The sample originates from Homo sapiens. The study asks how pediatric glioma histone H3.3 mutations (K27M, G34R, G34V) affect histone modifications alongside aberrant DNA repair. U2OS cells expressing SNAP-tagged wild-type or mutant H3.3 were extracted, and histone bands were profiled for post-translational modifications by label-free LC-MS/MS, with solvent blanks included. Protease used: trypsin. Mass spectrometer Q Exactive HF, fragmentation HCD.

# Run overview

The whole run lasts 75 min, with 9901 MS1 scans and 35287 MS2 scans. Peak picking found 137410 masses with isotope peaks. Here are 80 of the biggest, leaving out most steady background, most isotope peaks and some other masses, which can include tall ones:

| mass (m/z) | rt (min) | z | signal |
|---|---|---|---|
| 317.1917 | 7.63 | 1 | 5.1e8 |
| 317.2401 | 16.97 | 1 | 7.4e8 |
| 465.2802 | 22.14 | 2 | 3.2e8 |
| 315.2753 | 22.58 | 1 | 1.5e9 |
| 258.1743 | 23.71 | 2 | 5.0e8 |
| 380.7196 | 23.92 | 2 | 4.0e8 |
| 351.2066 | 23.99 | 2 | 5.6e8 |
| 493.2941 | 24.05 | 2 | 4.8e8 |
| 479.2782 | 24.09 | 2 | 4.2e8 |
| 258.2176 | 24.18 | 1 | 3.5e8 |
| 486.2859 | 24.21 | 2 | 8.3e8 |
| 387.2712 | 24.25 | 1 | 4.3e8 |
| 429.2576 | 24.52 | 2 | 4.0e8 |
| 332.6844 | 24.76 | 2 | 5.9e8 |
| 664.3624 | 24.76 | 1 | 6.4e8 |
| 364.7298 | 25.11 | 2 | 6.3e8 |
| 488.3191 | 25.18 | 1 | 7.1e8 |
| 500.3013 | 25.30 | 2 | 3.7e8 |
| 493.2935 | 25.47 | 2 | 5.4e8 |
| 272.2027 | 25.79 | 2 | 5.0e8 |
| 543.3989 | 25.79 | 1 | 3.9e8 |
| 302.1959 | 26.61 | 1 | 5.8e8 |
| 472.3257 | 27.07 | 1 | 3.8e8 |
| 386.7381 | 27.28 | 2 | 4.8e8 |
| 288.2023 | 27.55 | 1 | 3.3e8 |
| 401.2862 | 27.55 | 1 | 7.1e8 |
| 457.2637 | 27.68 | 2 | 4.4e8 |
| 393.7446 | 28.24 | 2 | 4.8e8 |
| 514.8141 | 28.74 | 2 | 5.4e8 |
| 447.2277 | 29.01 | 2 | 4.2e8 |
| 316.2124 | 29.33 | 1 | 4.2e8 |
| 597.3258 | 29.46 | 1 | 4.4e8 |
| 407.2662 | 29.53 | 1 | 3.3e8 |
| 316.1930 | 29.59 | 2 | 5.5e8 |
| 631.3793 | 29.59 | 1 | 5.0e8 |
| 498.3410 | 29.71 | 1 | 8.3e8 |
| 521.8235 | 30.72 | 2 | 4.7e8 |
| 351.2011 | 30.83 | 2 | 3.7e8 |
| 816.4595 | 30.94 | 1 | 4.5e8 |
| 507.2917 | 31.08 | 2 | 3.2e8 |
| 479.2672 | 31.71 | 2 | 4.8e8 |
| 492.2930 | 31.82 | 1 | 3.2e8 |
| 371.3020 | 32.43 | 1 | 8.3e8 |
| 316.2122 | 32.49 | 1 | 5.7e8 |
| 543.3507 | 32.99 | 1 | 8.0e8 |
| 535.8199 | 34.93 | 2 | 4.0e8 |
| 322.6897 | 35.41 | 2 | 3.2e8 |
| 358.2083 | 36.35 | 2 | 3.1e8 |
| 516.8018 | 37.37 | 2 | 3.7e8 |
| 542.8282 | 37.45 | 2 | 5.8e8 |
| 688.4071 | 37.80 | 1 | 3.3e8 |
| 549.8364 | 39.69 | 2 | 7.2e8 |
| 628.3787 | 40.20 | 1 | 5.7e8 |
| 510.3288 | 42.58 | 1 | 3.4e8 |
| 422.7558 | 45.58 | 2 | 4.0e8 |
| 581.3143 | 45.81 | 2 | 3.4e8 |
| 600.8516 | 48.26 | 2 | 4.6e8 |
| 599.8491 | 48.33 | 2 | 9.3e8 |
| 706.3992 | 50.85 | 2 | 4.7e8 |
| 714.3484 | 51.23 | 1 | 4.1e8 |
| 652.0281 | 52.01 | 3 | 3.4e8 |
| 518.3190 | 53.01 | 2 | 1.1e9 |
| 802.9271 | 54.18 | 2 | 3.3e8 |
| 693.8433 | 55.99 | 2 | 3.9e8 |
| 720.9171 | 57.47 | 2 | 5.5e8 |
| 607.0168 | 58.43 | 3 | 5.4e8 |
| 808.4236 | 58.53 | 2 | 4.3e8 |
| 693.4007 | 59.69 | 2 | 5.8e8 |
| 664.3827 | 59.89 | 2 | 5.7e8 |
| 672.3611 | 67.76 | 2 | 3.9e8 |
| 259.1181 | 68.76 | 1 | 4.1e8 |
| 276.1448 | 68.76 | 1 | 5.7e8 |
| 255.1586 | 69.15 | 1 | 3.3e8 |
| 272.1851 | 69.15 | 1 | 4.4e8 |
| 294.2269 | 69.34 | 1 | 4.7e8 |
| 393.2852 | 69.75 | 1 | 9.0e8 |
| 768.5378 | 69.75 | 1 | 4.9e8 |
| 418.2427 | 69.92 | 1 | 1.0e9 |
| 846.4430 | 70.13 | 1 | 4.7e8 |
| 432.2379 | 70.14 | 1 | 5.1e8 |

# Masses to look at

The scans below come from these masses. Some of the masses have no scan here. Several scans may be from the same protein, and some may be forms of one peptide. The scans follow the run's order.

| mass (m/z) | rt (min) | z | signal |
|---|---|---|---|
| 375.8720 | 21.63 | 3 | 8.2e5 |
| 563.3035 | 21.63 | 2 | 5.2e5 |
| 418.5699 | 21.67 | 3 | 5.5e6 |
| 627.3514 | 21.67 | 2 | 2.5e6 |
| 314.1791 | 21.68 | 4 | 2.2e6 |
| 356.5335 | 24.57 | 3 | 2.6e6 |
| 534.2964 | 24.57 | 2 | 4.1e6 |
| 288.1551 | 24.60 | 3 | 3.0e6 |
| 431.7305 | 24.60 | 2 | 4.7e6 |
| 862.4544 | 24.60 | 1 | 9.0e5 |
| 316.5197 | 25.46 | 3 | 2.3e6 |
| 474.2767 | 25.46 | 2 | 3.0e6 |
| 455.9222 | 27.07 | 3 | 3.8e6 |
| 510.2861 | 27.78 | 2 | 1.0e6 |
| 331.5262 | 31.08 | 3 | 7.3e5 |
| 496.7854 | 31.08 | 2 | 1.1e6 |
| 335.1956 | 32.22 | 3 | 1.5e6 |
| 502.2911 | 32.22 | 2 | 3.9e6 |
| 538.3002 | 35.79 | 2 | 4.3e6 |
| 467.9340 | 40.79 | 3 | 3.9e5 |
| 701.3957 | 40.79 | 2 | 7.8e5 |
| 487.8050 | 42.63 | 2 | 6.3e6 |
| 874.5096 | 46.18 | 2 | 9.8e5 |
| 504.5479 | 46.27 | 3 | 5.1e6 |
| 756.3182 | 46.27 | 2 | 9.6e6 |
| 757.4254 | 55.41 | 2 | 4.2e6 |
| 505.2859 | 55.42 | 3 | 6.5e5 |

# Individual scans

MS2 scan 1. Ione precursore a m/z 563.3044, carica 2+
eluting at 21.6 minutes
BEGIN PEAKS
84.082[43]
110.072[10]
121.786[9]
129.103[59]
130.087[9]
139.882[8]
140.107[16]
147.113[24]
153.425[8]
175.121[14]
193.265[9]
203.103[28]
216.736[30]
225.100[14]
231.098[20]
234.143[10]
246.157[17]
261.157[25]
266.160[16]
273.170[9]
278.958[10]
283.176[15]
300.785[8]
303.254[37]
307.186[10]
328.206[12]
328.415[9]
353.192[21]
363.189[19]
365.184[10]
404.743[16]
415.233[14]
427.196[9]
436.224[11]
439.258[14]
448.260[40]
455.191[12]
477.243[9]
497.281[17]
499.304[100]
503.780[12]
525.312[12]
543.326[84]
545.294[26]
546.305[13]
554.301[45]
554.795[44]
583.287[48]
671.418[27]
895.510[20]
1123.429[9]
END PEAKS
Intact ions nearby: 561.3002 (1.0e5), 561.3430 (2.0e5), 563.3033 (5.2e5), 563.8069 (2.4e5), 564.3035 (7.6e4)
What it could be: {"TESHKPGKNK": "99%"}
From: Histone H2A type 2-B (H2AC21, Q8IUE6)
Ion assignments: 147.11 -> y1 | 261.16 -> y2 | 543.33 -> y5 | 671.42 -> y6 | 404.74 -> y7++ | 895.51 -> y8 | 448.26 -> y8++ | 231.10 -> b2 | 455.19 -> b4 | 583.29 -> b5 | 129.10 -> y1-H2O | 130.09 -> y1-NH3 | 439.26 -> y8-H2O++ | 503.78 -> y9-H2O++ | 203.10 -> a2 | 427.20 -> a4 | 554.30 -> precursor-H2O++ | 554.80 -> precursor-NH3++ | 225.10 -> internal SH | 266.16 -> internal HK | 283.18 -> internal KPG | 353.19 -> internal SHK | 84.08 -> immonium K-NH3 | 110.07 -> immonium H

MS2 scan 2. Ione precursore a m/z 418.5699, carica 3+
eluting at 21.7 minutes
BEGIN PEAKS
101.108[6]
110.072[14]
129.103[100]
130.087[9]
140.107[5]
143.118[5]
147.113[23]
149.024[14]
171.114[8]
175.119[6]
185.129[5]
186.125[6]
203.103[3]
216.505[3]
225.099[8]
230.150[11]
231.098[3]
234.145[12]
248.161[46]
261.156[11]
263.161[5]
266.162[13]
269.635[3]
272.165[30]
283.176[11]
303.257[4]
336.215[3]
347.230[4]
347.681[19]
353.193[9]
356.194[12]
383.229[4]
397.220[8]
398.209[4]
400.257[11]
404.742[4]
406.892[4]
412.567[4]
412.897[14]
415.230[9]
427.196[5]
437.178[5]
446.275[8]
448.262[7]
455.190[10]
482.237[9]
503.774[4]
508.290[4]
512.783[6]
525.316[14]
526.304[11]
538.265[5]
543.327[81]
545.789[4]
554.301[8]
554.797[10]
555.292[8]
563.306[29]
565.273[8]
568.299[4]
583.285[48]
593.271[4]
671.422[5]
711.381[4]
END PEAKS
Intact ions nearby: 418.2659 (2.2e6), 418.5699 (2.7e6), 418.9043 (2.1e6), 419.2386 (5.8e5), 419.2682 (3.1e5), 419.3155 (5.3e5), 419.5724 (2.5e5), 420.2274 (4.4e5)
Compared with scan 1, the neutral mass is about 128.09 Da heavier. Recurring here: scan 1's y1, y2, y5, y6, y7++ and y8++. Moved by the same mass: scan 1's b4 to 583.29 (b5 here), b5 to 711.38 (b6 here).
What it could be: {"KTESHKPGKNK": "99%"}
From: Histone H2A type 2-B (H2AC21, Q8IUE6)
Ion assignments: 147.11 -> y1 | 261.16 -> y2 | 446.28 -> y4 | 543.33 -> y5 | 272.17 -> y5++ | 671.42 -> y6 | 336.22 -> y6++ | 404.74 -> y7++ | 448.26 -> y8++ | 512.78 -> y9++ | 563.31 -> y10++ | 230.15 -> b2 | 583.29 -> b5 | 711.38 -> b6 | 356.19 -> b6++ | 554.30 -> b10++ | 129.10 -> y1-H2O | 130.09 -> y1-NH3 | 526.30 -> y5-NH3 | 503.77 -> y9-H2O++ | 554.80 -> y10-NH3++ | 565.27 -> b5-H2O | 347.68 -> b6-NH3++ | 545.79 -> b10-NH3++ | 101.11 -> a1 | 555.29 -> a5 | 412.57 -> precursor-H2O+++ | 412.90 -> precursor-NH3+++ | 186.13 -> internal GK | 203.10 -> internal TE-CO | 225.10 -> internal SH | 231.10 -> internal TE | 266.16 -> internal HK | 283.18 -> internal KPG | 353.19 -> internal SHK | 397.22 -> internal PGKN | 455.19 -> internal TESH | 482.24 -> internal ESHK | 110.07 -> immonium H

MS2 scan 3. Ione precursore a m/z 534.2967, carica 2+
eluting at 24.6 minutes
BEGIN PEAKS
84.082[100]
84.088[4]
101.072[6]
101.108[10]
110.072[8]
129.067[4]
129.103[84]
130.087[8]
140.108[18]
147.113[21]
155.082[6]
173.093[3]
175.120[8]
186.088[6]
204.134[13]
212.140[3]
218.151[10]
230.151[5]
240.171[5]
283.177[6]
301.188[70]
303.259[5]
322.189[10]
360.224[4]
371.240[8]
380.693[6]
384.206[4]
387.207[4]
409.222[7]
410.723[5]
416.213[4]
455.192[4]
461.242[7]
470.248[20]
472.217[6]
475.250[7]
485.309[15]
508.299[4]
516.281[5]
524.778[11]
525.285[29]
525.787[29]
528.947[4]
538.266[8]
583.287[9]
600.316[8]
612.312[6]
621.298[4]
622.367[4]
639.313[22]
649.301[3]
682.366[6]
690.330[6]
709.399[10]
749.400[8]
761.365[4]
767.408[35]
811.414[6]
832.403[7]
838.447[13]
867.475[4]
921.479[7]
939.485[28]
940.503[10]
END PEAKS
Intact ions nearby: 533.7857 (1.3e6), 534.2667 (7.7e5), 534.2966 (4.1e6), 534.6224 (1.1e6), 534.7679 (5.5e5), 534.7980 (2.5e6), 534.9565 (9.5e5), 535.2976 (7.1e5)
Against scan 2, the neutral mass is about 186.11 Da lighter. Shared peaks include scan 2's b2, b5 and y1. Shifted by that mass, divided by the ion's charge: that scan's b10++ to 461.24 (b8++ here), y6 to 485.31 (y4 here), y10++ to 470.25 (y8++ here).
What it could be: {"KTESHK(+56.03)PGK": "90%"}
From: Histone H2A type 2-B (H2AC21, Q8IUE6)
Ion assignments: 147.11 -> y1 | 204.13 -> y2 | 301.19 -> y3 | 485.31 -> y4 | 622.37 -> y5 | 709.40 -> y6 | 838.45 -> y7 | 939.49 -> y8 | 470.25 -> y8++ | 230.15 -> b2 | 583.29 -> b5 | 767.41 -> b6 | 384.21 -> b6++ | 921.48 -> b8 | 461.24 -> b8++ | 129.10 -> y1-H2O | 130.09 -> y1-NH3 | 283.18 -> y3-H2O | 410.72 -> y7-H2O++ | 212.14 -> b2-H2O | 749.40 -> b6-H2O | 101.11 -> a1 | 525.29 -> precursor-H2O++ | 525.79 -> precursor-NH3++ | 155.08 -> internal PG | 322.19 -> internal HK(+56.03) | 409.22 -> internal SHK(+56.03) | 455.19 -> internal TESH | 538.27 -> internal ESHK(+56.03) | 84.08 -> immonium K-NH3 | 110.07 -> immonium H

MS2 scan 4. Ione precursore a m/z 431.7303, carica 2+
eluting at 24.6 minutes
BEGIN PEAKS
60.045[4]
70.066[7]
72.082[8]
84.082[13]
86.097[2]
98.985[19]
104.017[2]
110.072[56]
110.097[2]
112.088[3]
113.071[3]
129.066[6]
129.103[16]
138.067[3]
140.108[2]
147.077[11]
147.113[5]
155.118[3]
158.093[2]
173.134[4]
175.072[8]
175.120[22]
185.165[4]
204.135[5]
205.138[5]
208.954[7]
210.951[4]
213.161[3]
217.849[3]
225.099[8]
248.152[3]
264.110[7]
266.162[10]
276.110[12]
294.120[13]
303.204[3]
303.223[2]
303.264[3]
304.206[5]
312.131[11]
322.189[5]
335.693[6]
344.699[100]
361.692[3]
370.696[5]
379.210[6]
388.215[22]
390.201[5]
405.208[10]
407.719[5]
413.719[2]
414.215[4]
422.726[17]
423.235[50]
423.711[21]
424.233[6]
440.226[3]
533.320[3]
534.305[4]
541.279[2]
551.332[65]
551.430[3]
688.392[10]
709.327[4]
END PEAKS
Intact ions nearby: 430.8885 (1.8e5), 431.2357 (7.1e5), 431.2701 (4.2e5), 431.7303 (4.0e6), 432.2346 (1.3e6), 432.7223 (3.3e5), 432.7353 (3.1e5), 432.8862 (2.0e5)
What it could be: {"SSHKTFR": "99%"}
From: Large ribosomal subunit protein eL39 (RPL39, P62891)
Ion assignments: 175.12 -> y1 | 322.19 -> y2 | 423.24 -> y3 | 551.33 -> y4 | 688.39 -> y5 | 344.70 -> y5++ | 388.22 -> y6++ | 175.07 -> b2 | 312.13 -> b3 | 440.23 -> b4 | 541.28 -> b5 | 158.09 -> y1-NH3 | 533.32 -> y4-H2O | 534.31 -> y4-NH3 | 335.69 -> y5-H2O++ | 379.21 -> y6-H2O++ | 294.12 -> b3-H2O | 60.05 -> a1 | 147.08 -> a2 | 422.73 -> precursor-H2O++ | 225.10 -> internal SH | 266.16 -> internal HK | 84.08 -> immonium K-NH3 | 110.07 -> immonium H | 112.09 -> immonium R-NH3

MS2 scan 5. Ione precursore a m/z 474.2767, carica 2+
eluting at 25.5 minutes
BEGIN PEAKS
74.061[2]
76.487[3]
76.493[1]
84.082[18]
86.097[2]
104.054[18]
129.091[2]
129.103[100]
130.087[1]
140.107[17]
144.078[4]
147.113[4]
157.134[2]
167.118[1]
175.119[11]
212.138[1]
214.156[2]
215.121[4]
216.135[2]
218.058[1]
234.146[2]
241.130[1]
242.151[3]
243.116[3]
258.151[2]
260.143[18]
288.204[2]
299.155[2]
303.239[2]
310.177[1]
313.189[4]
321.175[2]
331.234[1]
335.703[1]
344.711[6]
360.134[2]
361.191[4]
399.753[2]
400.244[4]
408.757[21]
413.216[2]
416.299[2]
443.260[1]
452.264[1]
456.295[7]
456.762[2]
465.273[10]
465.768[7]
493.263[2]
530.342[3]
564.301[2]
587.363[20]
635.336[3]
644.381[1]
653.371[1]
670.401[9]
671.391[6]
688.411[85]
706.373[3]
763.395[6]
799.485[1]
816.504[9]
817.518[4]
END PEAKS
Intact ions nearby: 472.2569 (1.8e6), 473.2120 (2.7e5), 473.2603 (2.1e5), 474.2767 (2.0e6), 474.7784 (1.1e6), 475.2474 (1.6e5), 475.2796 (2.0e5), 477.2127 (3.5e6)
What it could be: {"MKTGNKIR": "99%"}
From: Large ribosomal subunit protein eL39 (RPL39, P62891) (or a close relative)
Ion assignments: 175.12 -> y1 | 288.20 -> y2 | 416.30 -> y3 | 530.34 -> y4 | 587.36 -> y5 | 688.41 -> y6 | 344.71 -> y6++ | 816.50 -> y7 | 408.76 -> y7++ | 260.14 -> b2 | 361.19 -> b3 | 670.40 -> y6-H2O | 671.39 -> y6-NH3 | 335.70 -> y6-H2O++ | 799.49 -> y7-NH3 | 399.75 -> y7-H2O++ | 400.24 -> y7-NH3++ | 243.12 -> b2-NH3 | 465.27 -> precursor-H2O++ | 465.77 -> precursor-NH3++ | 74.06 -> immonium T | 84.08 -> immonium K-NH3 | 86.10 -> immonium L/I | 104.05 -> immonium M

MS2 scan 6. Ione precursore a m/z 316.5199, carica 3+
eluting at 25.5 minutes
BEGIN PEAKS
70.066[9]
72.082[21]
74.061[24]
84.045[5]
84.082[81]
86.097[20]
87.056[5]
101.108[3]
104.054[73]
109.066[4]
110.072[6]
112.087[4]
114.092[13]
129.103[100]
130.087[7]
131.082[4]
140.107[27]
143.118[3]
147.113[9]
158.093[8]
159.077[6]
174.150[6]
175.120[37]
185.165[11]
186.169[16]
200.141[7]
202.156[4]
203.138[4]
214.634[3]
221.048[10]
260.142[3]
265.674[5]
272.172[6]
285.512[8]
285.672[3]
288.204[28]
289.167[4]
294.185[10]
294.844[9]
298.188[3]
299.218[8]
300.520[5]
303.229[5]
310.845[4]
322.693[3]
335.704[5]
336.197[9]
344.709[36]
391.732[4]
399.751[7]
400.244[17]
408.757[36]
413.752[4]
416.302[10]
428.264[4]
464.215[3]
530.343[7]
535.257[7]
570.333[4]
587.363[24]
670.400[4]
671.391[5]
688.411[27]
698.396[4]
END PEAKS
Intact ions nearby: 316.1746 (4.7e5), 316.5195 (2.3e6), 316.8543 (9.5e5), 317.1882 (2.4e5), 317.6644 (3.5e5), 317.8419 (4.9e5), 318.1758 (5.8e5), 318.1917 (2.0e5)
Same neutral mass as scan 5, in a different charge state and at about the same time. Shared peaks include scan 5's y1, y2, y3, y4, y5, y6, y6++ and y7++.
What it could be: {"MKTGNKIR": "99%"}
From: Large ribosomal subunit protein eL39 (RPL39, P62891) (or a close relative)
Ion assignments: 175.12 -> y1 | 288.20 -> y2 | 416.30 -> y3 | 530.34 -> y4 | 265.67 -> y4++ | 587.36 -> y5 | 294.19 -> y5++ | 688.41 -> y6 | 344.71 -> y6++ | 408.76 -> y7++ | 260.14 -> b2 | 158.09 -> y1-NH3 | 200.14 -> y3-NH3++ | 570.33 -> y5-NH3 | 285.67 -> y5-NH3++ | 670.40 -> y6-H2O | 671.39 -> y6-NH3 | 335.70 -> y6-H2O++ | 336.20 -> y6-NH3++ | 399.75 -> y7-H2O++ | 400.24 -> y7-NH3++ | 310.85 -> precursor-NH3+++ | 131.08 -> internal TG-CO | 159.08 -> internal TG | 74.06 -> immonium T | 84.08 -> immonium K-NH3 | 86.10 -> immonium L/I | 87.06 -> immonium N | 101.11 -> immonium K | 104.05 -> immonium M | 112.09 -> immonium R-NH3

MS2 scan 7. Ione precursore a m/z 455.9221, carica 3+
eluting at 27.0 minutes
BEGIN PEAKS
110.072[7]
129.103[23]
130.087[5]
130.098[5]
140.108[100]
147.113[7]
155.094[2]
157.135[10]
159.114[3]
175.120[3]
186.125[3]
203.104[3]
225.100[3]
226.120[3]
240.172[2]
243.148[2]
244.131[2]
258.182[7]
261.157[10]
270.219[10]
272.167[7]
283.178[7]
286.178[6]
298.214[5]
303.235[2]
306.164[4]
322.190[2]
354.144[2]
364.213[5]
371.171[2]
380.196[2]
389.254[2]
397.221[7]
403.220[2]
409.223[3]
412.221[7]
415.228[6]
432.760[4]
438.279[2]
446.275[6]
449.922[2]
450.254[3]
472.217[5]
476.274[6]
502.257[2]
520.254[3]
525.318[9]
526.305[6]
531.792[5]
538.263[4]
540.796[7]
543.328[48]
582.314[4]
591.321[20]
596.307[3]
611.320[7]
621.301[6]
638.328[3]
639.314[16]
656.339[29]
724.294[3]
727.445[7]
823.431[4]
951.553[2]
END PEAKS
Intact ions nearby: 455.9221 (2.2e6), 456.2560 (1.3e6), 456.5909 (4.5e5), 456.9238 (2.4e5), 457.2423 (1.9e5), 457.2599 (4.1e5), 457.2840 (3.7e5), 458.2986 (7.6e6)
Relative to scan 2, the neutral mass is about 112.06 Da heavier. The peaks in common include scan 2's y1, y2, y4, y5 and y5++. Shifted by that mass, divided by the ion's charge: that scan's b6 to 823.43, b6++ to 412.22.
What it could be: {"(+56.03)-KTESHK(+56.03)PGKNK": "55%", "K(+56.03)TESHK(+56.03)PGKNK": "35%"}
Same sequence; the site is what is uncertain.
From: Histone H2A type 2-B (H2AC21, Q8IUE6)
Ion assignments (best match): 147.11 -> y1 | 261.16 -> y2 | 389.25 -> y3 | 446.28 -> y4 | 543.33 -> y5 | 272.17 -> y5++ | 727.45 -> y6 | 432.76 -> y7++ | 476.27 -> y8++ | 540.80 -> y9++ | 591.32 -> y10++ | 286.18 -> b2 | 502.26 -> b4 | 639.31 -> b5 | 823.43 -> b6 | 412.22 -> b6++ | 129.10 -> y1-H2O | 130.09 -> y1-NH3 | 243.15 -> y2-H2O | 244.13 -> y2-NH3 | 526.31 -> y5-NH3 | 531.79 -> y9-H2O++ | 582.31 -> y10-H2O++ | 621.30 -> b5-H2O | 403.22 -> b6-H2O++ | 157.14 -> a1 | 258.18 -> a2 | 611.32 -> a5 | 449.92 -> precursor-H2O+++ | 186.13 -> internal GK | 225.10 -> internal SH | 283.18 -> internal PGK | 322.19 -> internal HK(+56.03) | 354.14 -> internal ESH | 397.22 -> internal PGKN | 409.22 -> internal SHK(+56.03) | 538.26 -> internal ESHK(+56.03) | 110.07 -> immonium H | 450.25 -> precursor-H2O+++ 13C

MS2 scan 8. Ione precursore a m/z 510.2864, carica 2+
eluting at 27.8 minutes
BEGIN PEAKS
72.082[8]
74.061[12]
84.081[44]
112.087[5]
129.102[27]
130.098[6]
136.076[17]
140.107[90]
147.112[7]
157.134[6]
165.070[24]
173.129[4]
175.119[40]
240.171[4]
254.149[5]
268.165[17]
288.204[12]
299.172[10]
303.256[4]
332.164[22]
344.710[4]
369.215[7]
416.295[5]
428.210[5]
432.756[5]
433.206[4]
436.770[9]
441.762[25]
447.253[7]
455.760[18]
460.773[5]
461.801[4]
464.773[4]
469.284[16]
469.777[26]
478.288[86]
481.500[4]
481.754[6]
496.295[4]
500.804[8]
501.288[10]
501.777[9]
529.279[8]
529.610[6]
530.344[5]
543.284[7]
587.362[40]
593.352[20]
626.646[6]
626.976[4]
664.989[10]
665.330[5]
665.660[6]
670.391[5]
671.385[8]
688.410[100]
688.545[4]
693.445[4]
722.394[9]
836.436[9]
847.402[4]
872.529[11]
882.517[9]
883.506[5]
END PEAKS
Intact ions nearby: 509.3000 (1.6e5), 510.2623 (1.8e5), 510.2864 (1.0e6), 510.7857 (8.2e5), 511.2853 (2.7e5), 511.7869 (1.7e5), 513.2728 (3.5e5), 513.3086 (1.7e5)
Relative to scan 5, the neutral mass is about 72.02 Da heavier. Shared peaks include that scan's y1, y2, y3, y4, y5, y6 and y6++. Moved by the same mass: scan 5's b2 to 332.16, b3 to 433.21.
What it could be: {"M(+15.99)K(+56.03)TGNKIR": "90%"}
From: Large ribosomal subunit protein eL39 (RPL39, P62891) (or a close relative)
Ion assignments: 175.12 -> y1 | 288.20 -> y2 | 416.30 -> y3 | 530.34 -> y4 | 587.36 -> y5 | 688.41 -> y6 | 344.71 -> y6++ | 872.53 -> y7 | 436.77 -> y7++ | 332.16 -> b2 | 433.21 -> b3 | 671.39 -> y6-NH3 | 268.17 -> b2-CH4SO | 369.22 -> b3-CH4SO | 478.29 -> precursor-CH4SO++ | 501.29 -> precursor-H2O++ | 501.78 -> precursor-NH3++ | 74.06 -> immonium T | 84.08 -> immonium K-NH3 | 112.09 -> immonium R-NH3

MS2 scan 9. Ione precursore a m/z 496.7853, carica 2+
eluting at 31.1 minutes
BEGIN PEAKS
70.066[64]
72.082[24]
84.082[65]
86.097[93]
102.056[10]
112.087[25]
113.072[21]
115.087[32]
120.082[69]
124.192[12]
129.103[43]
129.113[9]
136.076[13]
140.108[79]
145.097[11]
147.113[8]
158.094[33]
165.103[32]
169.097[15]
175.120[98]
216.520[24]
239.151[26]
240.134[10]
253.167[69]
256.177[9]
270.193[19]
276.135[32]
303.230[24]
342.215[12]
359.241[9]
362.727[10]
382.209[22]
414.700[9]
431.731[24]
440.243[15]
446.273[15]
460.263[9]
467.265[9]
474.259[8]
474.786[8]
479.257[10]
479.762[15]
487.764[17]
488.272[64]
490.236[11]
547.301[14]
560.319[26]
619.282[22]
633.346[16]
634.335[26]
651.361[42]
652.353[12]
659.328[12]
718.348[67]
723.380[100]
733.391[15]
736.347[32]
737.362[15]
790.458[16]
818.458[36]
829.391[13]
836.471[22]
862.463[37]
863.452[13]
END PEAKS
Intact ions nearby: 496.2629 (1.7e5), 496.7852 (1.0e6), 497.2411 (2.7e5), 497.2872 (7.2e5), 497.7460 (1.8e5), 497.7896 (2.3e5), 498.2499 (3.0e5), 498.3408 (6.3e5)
What it could be: {"IRYNSK(+56.03)R": "90%"}
From: Large ribosomal subunit protein eL39 (RPL39, P62891) (or a close relative)
Ion assignments: 175.12 -> y1 | 359.24 -> y2 | 446.27 -> y3 | 560.32 -> y4 | 723.38 -> y5 | 440.24 -> y6++ | 270.19 -> b2 | 547.30 -> b4 | 634.34 -> b5 | 818.46 -> b6 | 158.09 -> y1-NH3 | 342.22 -> y2-NH3 | 862.46 -> y6-NH3 | 431.73 -> y6-NH3++ | 253.17 -> b2-NH3 | 790.46 -> a6 | 488.27 -> precursor-NH3++ | 86.10 -> immonium L/I | 112.09 -> immonium R-NH3 | 129.11 -> immonium R | 136.08 -> immonium Y

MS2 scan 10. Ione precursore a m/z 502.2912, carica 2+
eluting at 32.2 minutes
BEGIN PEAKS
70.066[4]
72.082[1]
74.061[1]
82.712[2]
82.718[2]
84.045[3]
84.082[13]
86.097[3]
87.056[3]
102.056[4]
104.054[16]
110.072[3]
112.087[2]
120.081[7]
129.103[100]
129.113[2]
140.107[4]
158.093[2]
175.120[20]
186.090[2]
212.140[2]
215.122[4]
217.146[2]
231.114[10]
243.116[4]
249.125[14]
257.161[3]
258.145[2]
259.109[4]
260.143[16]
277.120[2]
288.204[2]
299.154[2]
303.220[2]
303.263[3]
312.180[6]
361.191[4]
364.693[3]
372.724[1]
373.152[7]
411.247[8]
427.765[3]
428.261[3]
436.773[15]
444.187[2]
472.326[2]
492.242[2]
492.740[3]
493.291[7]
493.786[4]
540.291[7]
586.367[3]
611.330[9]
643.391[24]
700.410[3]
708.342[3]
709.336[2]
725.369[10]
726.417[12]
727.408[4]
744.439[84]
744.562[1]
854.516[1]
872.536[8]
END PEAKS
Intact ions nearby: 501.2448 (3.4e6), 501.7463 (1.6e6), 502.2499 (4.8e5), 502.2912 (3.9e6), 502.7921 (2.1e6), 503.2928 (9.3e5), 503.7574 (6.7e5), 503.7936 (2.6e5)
Relative to scan 8, the neutral mass is about 15.99 Da lighter. Recurring here: that scan's y1, y2, y7 and y7++.
What it could be: {"MKTGNK(+56.03)IR": "90%"}
From: Large ribosomal subunit protein eL39 (RPL39, P62891) (or a close relative)
Ion assignments: 175.12 -> y1 | 288.20 -> y2 | 472.33 -> y3 | 586.37 -> y4 | 643.39 -> y5 | 744.44 -> y6 | 372.72 -> y6++ | 872.54 -> y7 | 436.77 -> y7++ | 260.14 -> b2 | 361.19 -> b3 | 158.09 -> y1-NH3 | 727.41 -> y6-NH3 | 427.77 -> y7-H2O++ | 428.26 -> y7-NH3++ | 243.12 -> b2-NH3 | 493.29 -> precursor-H2O++ | 74.06 -> immonium T | 84.08 -> immonium K-NH3 | 86.10 -> immonium L/I | 87.06 -> immonium N | 104.05 -> immonium M | 112.09 -> immonium R-NH3 | 129.11 -> immonium R

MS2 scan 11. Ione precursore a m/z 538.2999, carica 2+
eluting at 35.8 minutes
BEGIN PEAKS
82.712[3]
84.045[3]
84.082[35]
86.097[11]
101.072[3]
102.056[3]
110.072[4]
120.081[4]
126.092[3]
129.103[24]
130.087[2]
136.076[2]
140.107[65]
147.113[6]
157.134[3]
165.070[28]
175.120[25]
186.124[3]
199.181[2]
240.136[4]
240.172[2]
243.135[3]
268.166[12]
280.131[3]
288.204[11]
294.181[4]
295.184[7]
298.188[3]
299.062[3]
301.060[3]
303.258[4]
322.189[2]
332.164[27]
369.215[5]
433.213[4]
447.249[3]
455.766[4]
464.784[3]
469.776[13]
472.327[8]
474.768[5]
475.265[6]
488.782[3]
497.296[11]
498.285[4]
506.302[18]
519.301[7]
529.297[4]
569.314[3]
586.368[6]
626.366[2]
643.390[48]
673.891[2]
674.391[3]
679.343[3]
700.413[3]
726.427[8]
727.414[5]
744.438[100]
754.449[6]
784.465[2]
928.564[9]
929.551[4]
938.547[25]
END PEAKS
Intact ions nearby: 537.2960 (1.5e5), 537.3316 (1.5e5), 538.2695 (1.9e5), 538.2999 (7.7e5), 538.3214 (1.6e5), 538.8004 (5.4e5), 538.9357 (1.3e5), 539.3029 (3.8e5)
Relative to scan 8, this peptide measures about 56.03 Da heavier. Shared peaks include scan 8's b2, b3, y1 and y2. Moved by the same mass: scan 8's y3 to 472.33, y4 to 586.37, y5 to 643.39, y6 to 744.44, y7 to 928.56.
What it could be: {"M(+15.99)K(+56.03)TGNK(+56.03)IR": "90%"}
From: Large ribosomal subunit protein eL39 (RPL39, P62891) (or a close relative)
Ion assignments: 175.12 -> y1 | 288.20 -> y2 | 472.33 -> y3 | 586.37 -> y4 | 643.39 -> y5 | 744.44 -> y6 | 928.56 -> y7 | 464.78 -> y7++ | 332.16 -> b2 | 433.21 -> b3 | 626.37 -> y5-NH3 | 726.43 -> y6-H2O | 727.41 -> y6-NH3 | 268.17 -> b2-CH4SO | 369.22 -> b3-CH4SO | 506.30 -> precursor-CH4SO++ | 529.30 -> precursor-H2O++ | 86.10 -> immonium L/I

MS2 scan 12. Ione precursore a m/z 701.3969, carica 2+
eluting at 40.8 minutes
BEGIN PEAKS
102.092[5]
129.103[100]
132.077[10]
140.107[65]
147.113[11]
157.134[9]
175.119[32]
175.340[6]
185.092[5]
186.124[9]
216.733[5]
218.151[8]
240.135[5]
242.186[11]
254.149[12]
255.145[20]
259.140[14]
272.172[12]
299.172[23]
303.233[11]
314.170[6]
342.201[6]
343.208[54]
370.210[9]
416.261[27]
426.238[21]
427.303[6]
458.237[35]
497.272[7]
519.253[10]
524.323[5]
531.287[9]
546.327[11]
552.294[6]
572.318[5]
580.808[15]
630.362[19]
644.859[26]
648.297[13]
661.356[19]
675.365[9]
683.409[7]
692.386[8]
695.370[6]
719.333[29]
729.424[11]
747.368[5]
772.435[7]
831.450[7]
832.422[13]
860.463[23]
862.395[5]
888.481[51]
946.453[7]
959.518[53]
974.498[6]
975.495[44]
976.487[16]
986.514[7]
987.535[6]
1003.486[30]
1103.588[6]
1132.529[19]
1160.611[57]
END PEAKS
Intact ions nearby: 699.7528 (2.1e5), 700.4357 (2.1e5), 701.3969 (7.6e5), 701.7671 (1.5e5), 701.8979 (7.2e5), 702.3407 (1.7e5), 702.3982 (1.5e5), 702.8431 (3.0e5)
What it could be: {"LKGKDMVVDIQR": "99%"}
From: Nuclear migration protein nudC (NUDC, Q9Y266)
Ion assignments: 175.12 -> y1 | 416.26 -> y3 | 531.29 -> y4 | 630.36 -> y5 | 729.42 -> y6 | 860.46 -> y7 | 975.50 -> y8 | 1103.59 -> y9 | 552.29 -> y9++ | 1160.61 -> y10 | 580.81 -> y10++ | 644.86 -> y11++ | 242.19 -> b2 | 427.30 -> b4 | 772.44 -> b7 | 524.32 -> b5-H2O | 692.39 -> precursor-H2O++ | 314.17 -> internal VVD

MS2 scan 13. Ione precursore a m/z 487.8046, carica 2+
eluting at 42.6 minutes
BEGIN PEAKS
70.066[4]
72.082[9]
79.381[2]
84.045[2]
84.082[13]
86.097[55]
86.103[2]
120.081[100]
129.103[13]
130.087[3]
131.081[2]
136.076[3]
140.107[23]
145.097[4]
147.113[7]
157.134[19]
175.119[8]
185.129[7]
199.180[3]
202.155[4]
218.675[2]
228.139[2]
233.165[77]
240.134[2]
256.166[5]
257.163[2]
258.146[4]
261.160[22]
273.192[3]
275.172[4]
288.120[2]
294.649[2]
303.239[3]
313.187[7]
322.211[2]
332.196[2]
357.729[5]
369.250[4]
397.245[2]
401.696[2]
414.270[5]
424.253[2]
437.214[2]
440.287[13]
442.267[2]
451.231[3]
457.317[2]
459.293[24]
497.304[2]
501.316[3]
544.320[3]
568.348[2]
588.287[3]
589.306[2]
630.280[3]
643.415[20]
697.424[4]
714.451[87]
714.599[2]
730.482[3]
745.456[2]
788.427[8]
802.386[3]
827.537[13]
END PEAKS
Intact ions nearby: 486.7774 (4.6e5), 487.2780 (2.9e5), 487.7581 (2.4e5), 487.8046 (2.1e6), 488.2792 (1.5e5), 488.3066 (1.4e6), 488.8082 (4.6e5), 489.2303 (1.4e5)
What it could be: {"FLAK(+56.03)K(+56.03)QK": "90%"}
From: Large ribosomal subunit protein eL39 (RPL39, P62891) (or a close relative)
Ion assignments: 147.11 -> y1 | 275.17 -> y2 | 459.29 -> y3 | 643.42 -> y4 | 322.21 -> y4++ | 714.45 -> y5 | 357.73 -> y5++ | 827.54 -> y6 | 414.27 -> y6++ | 261.16 -> b2 | 332.20 -> b3 | 129.10 -> y1-H2O | 130.09 -> y1-NH3 | 257.16 -> y2-H2O | 258.15 -> y2-NH3 | 442.27 -> y3-NH3 | 697.42 -> y5-NH3 | 233.17 -> a2 | 157.13 -> internal LA-CO | 185.13 -> internal LA | 256.17 -> internal AK(+56.03) | 313.19 -> internal K(+56.03)Q | 369.25 -> internal K(+56.03)K(+56.03) | 440.29 -> internal AK(+56.03)K(+56.03) | 568.35 -> internal AK(+56.03)K(+56.03)Q | 84.05 -> immonium Q-NH3 | 84.08 -> immonium K-NH3 | 86.10 -> immonium L/I | 120.08 -> immonium F

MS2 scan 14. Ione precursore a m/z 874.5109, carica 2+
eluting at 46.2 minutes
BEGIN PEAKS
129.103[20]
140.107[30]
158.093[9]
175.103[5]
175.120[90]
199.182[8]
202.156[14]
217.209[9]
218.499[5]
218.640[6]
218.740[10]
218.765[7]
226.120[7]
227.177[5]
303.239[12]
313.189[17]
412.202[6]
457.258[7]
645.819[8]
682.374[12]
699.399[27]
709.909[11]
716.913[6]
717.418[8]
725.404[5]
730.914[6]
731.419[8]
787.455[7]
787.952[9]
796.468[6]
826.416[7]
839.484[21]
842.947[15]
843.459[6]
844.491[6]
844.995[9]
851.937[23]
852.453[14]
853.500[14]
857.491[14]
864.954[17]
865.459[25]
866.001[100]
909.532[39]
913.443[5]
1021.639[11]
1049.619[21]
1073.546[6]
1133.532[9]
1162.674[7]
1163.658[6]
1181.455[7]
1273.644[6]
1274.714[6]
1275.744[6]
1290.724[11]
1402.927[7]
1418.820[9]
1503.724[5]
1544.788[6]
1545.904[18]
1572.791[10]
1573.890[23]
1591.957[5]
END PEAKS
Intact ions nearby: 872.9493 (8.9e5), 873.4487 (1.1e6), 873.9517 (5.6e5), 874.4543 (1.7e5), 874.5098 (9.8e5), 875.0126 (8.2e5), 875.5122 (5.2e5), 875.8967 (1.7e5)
What it could be: {"K(+56.03)QKQNRPIPQWIR": "35%", "KQK(+56.03)QNRPIPQWIR": "5%"}
Same sequence; the site is what is uncertain.
From: Large ribosomal subunit protein eL39 (RPL39, P62891) (or a close relative), if the peptide is right
Ion assignments (best match): 175.12 -> y1 | 699.40 -> y5 | 909.53 -> y7 | 313.19 -> b2 | 839.48 -> b6 | 1049.62 -> b8 | 1274.71 -> b10 | 730.91 -> b11++ | 1573.89 -> b12 | 787.46 -> b12++ | 158.09 -> y1-NH3 | 457.26 -> y3-NH3 | 682.37 -> y5-NH3 | 1290.72 -> y10-NH3 | 1418.82 -> y11-NH3 | 709.91 -> y11-NH3++ | 1545.90 -> a12 | 866.00 -> precursor-NH3++ | 226.12 -> internal PQ | 412.20 -> internal PQW | 731.42 -> b11++ 13C | 787.95 -> b12++ 13C

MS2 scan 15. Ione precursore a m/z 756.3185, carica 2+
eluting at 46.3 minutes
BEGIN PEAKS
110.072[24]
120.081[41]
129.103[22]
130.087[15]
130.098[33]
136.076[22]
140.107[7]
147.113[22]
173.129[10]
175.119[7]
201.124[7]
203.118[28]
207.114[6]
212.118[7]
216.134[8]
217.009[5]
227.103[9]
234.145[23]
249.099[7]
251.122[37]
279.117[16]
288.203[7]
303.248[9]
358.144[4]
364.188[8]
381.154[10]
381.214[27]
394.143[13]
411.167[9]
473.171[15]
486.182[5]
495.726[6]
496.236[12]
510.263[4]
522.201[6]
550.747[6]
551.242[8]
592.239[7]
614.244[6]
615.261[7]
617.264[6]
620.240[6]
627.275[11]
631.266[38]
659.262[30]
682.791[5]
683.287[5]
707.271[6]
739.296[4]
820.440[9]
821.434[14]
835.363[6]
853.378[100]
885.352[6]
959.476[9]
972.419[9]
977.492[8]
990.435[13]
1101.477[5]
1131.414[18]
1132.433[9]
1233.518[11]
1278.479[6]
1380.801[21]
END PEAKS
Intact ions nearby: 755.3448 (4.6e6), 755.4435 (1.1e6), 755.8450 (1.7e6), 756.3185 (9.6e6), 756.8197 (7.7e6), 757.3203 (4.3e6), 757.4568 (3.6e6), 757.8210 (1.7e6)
What it could be: {"FMDQHPEMDFSK": "99%"}
From: Nuclear migration protein nudC (NUDC, Q9Y266)
Ion assignments: 147.11 -> y1 | 234.15 -> y2 | 381.21 -> y3 | 496.24 -> y4 | 627.28 -> y5 | 853.38 -> y7 | 990.44 -> y8 | 495.73 -> y8++ | 1233.52 -> y10 | 617.26 -> y10++ | 682.79 -> y11++ | 279.12 -> b2 | 394.14 -> b3 | 522.20 -> b4 | 659.26 -> b5 | 885.35 -> b7 | 1131.41 -> b9 | 1278.48 -> b10 | 129.10 -> y1-H2O | 130.09 -> y1-NH3 | 216.13 -> y2-H2O | 364.19 -> y3-NH3 | 835.36 -> y7-H2O | 972.42 -> y8-H2O | 1101.48 -> y9-NH3 | 550.75 -> y9-H2O++ | 551.24 -> y9-NH3++ | 739.30 -> b6-NH3 | 251.12 -> a2 | 631.27 -> a5 | 227.10 -> internal PE | 358.14 -> internal PEM | 381.15 -> internal DQH | 473.17 -> internal PEMD | 620.24 -> internal PEMDF | 707.27 -> internal PEMDFS | 110.07 -> immonium H | 120.08 -> immonium F | 683.29 -> y11++ 13C

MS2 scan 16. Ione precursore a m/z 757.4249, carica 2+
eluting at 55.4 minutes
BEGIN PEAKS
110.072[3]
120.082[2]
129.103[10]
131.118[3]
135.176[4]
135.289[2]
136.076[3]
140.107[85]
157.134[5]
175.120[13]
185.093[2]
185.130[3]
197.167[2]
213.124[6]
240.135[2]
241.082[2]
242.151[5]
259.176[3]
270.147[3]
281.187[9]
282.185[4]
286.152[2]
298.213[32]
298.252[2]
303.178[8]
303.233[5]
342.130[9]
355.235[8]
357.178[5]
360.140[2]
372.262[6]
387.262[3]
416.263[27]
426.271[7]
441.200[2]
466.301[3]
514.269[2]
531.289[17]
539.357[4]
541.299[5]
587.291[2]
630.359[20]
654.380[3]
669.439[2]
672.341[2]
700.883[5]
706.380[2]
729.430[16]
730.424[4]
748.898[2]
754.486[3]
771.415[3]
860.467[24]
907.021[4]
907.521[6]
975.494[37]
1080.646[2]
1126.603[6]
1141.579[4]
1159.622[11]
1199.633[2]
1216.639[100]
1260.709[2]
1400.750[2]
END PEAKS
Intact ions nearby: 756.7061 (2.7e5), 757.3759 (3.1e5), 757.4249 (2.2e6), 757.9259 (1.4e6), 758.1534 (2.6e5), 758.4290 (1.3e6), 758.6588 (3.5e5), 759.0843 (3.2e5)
Against scan 12, the neutral mass is about 112.06 Da heavier. Recurring here: scan 12's y1, y3, y4, y5, y6, y7 and y8. Moved by the same mass, divided by the ion's charge: scan 12's b4 to 539.36, y11++ to 700.88.
What it could be: {"LK(+56.03)GK(+56.03)DMVVDIQR": "90%"}
From: Nuclear migration protein nudC (NUDC, Q9Y266)
Ion assignments: 175.12 -> y1 | 303.18 -> y2 | 416.26 -> y3 | 531.29 -> y4 | 630.36 -> y5 | 729.43 -> y6 | 860.47 -> y7 | 975.49 -> y8 | 1159.62 -> y9 | 1216.64 -> y10 | 1400.75 -> y11 | 700.88 -> y11++ | 298.21 -> b2 | 355.24 -> b3 | 539.36 -> b4 | 654.38 -> b5 | 286.15 -> y2-NH3 | 281.19 -> b2-NH3 | 242.15 -> internal K(+56.03)G | 357.18 -> internal GK(+56.03)D | 426.27 -> internal K(+56.03)GK(+56.03) | 541.30 -> internal K(+56.03)GK(+56.03)D

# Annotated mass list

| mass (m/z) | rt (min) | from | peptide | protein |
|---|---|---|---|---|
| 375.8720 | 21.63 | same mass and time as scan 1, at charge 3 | TESHKPGKNK | H2AC21 |
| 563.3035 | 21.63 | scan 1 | TESHKPGKNK | H2AC21 |
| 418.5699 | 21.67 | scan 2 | KTESHKPGKNK | H2AC21 |
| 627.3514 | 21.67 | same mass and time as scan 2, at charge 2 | KTESHKPGKNK | H2AC21 |
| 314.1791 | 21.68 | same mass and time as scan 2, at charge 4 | KTESHKPGKNK | H2AC21 |
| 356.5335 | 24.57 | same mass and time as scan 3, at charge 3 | KTESHK(+56.03)PGK | H2AC21 |
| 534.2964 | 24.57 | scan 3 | KTESHK(+56.03)PGK | H2AC21 |
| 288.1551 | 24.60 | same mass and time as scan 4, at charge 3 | SSHKTFR | RPL39 |
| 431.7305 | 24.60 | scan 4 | SSHKTFR | RPL39 |
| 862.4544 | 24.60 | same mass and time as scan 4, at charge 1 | SSHKTFR | RPL39 |
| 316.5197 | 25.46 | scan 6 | MKTGNKIR | RPL39 (or a close relative) |
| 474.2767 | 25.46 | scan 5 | MKTGNKIR | RPL39 (or a close relative) |
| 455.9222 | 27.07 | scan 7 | (+56.03)-KTESHK(+56.03)PGKNK (site uncertain) | H2AC21 |
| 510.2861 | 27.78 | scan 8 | M(+15.99)K(+56.03)TGNKIR | RPL39 (or a close relative) |
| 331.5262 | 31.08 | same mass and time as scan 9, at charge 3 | IRYNSK(+56.03)R | RPL39 (or a close relative) |
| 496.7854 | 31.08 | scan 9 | IRYNSK(+56.03)R | RPL39 (or a close relative) |
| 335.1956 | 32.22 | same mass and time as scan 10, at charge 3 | MKTGNK(+56.03)IR | RPL39 (or a close relative) |
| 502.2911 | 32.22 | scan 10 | MKTGNK(+56.03)IR | RPL39 (or a close relative) |
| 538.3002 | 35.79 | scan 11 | M(+15.99)K(+56.03)TGNK(+56.03)IR | RPL39 (or a close relative) |
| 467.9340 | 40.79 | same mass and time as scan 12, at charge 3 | LKGKDMVVDIQR | NUDC |
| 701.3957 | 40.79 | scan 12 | LKGKDMVVDIQR | NUDC |
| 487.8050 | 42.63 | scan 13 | FLAK(+56.03)K(+56.03)QK | RPL39 (or a close relative) |
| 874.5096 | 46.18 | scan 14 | K(+56.03)QKQNRPIPQWIR (only a guess) | RPL39 (or a close relative), if the peptide is right |
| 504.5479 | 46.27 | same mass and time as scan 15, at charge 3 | FMDQHPEMDFSK | NUDC |
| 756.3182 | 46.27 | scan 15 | FMDQHPEMDFSK | NUDC |
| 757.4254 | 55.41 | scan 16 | LK(+56.03)GK(+56.03)DMVVDIQR | NUDC |
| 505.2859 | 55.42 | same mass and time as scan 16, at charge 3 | LK(+56.03)GK(+56.03)DMVVDIQR | NUDC |

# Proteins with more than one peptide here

- Scans 1, 2, 3 and 7: 3 peptides of Histone H2A type 2-B (H2AC21, Q8IUE6). These scans cover residues 120-130 of its 130 residues.
- Scans 4, 5, 6, 8, 9, 10, 11 and 13: 4 peptides of Large ribosomal subunit protein eL39 (RPL39, P62891). These scans cover residues 2-8, 12-18 and 29-41 of its 51 residues. 3 of the peptides could also come from a close relative. Scan 14 may belong here too.
- Scans 12, 15 and 16: 2 peptides of Nuclear migration protein nudC (NUDC, Q9Y266). These scans cover residues 193-204 and 316-327 of its 331 residues.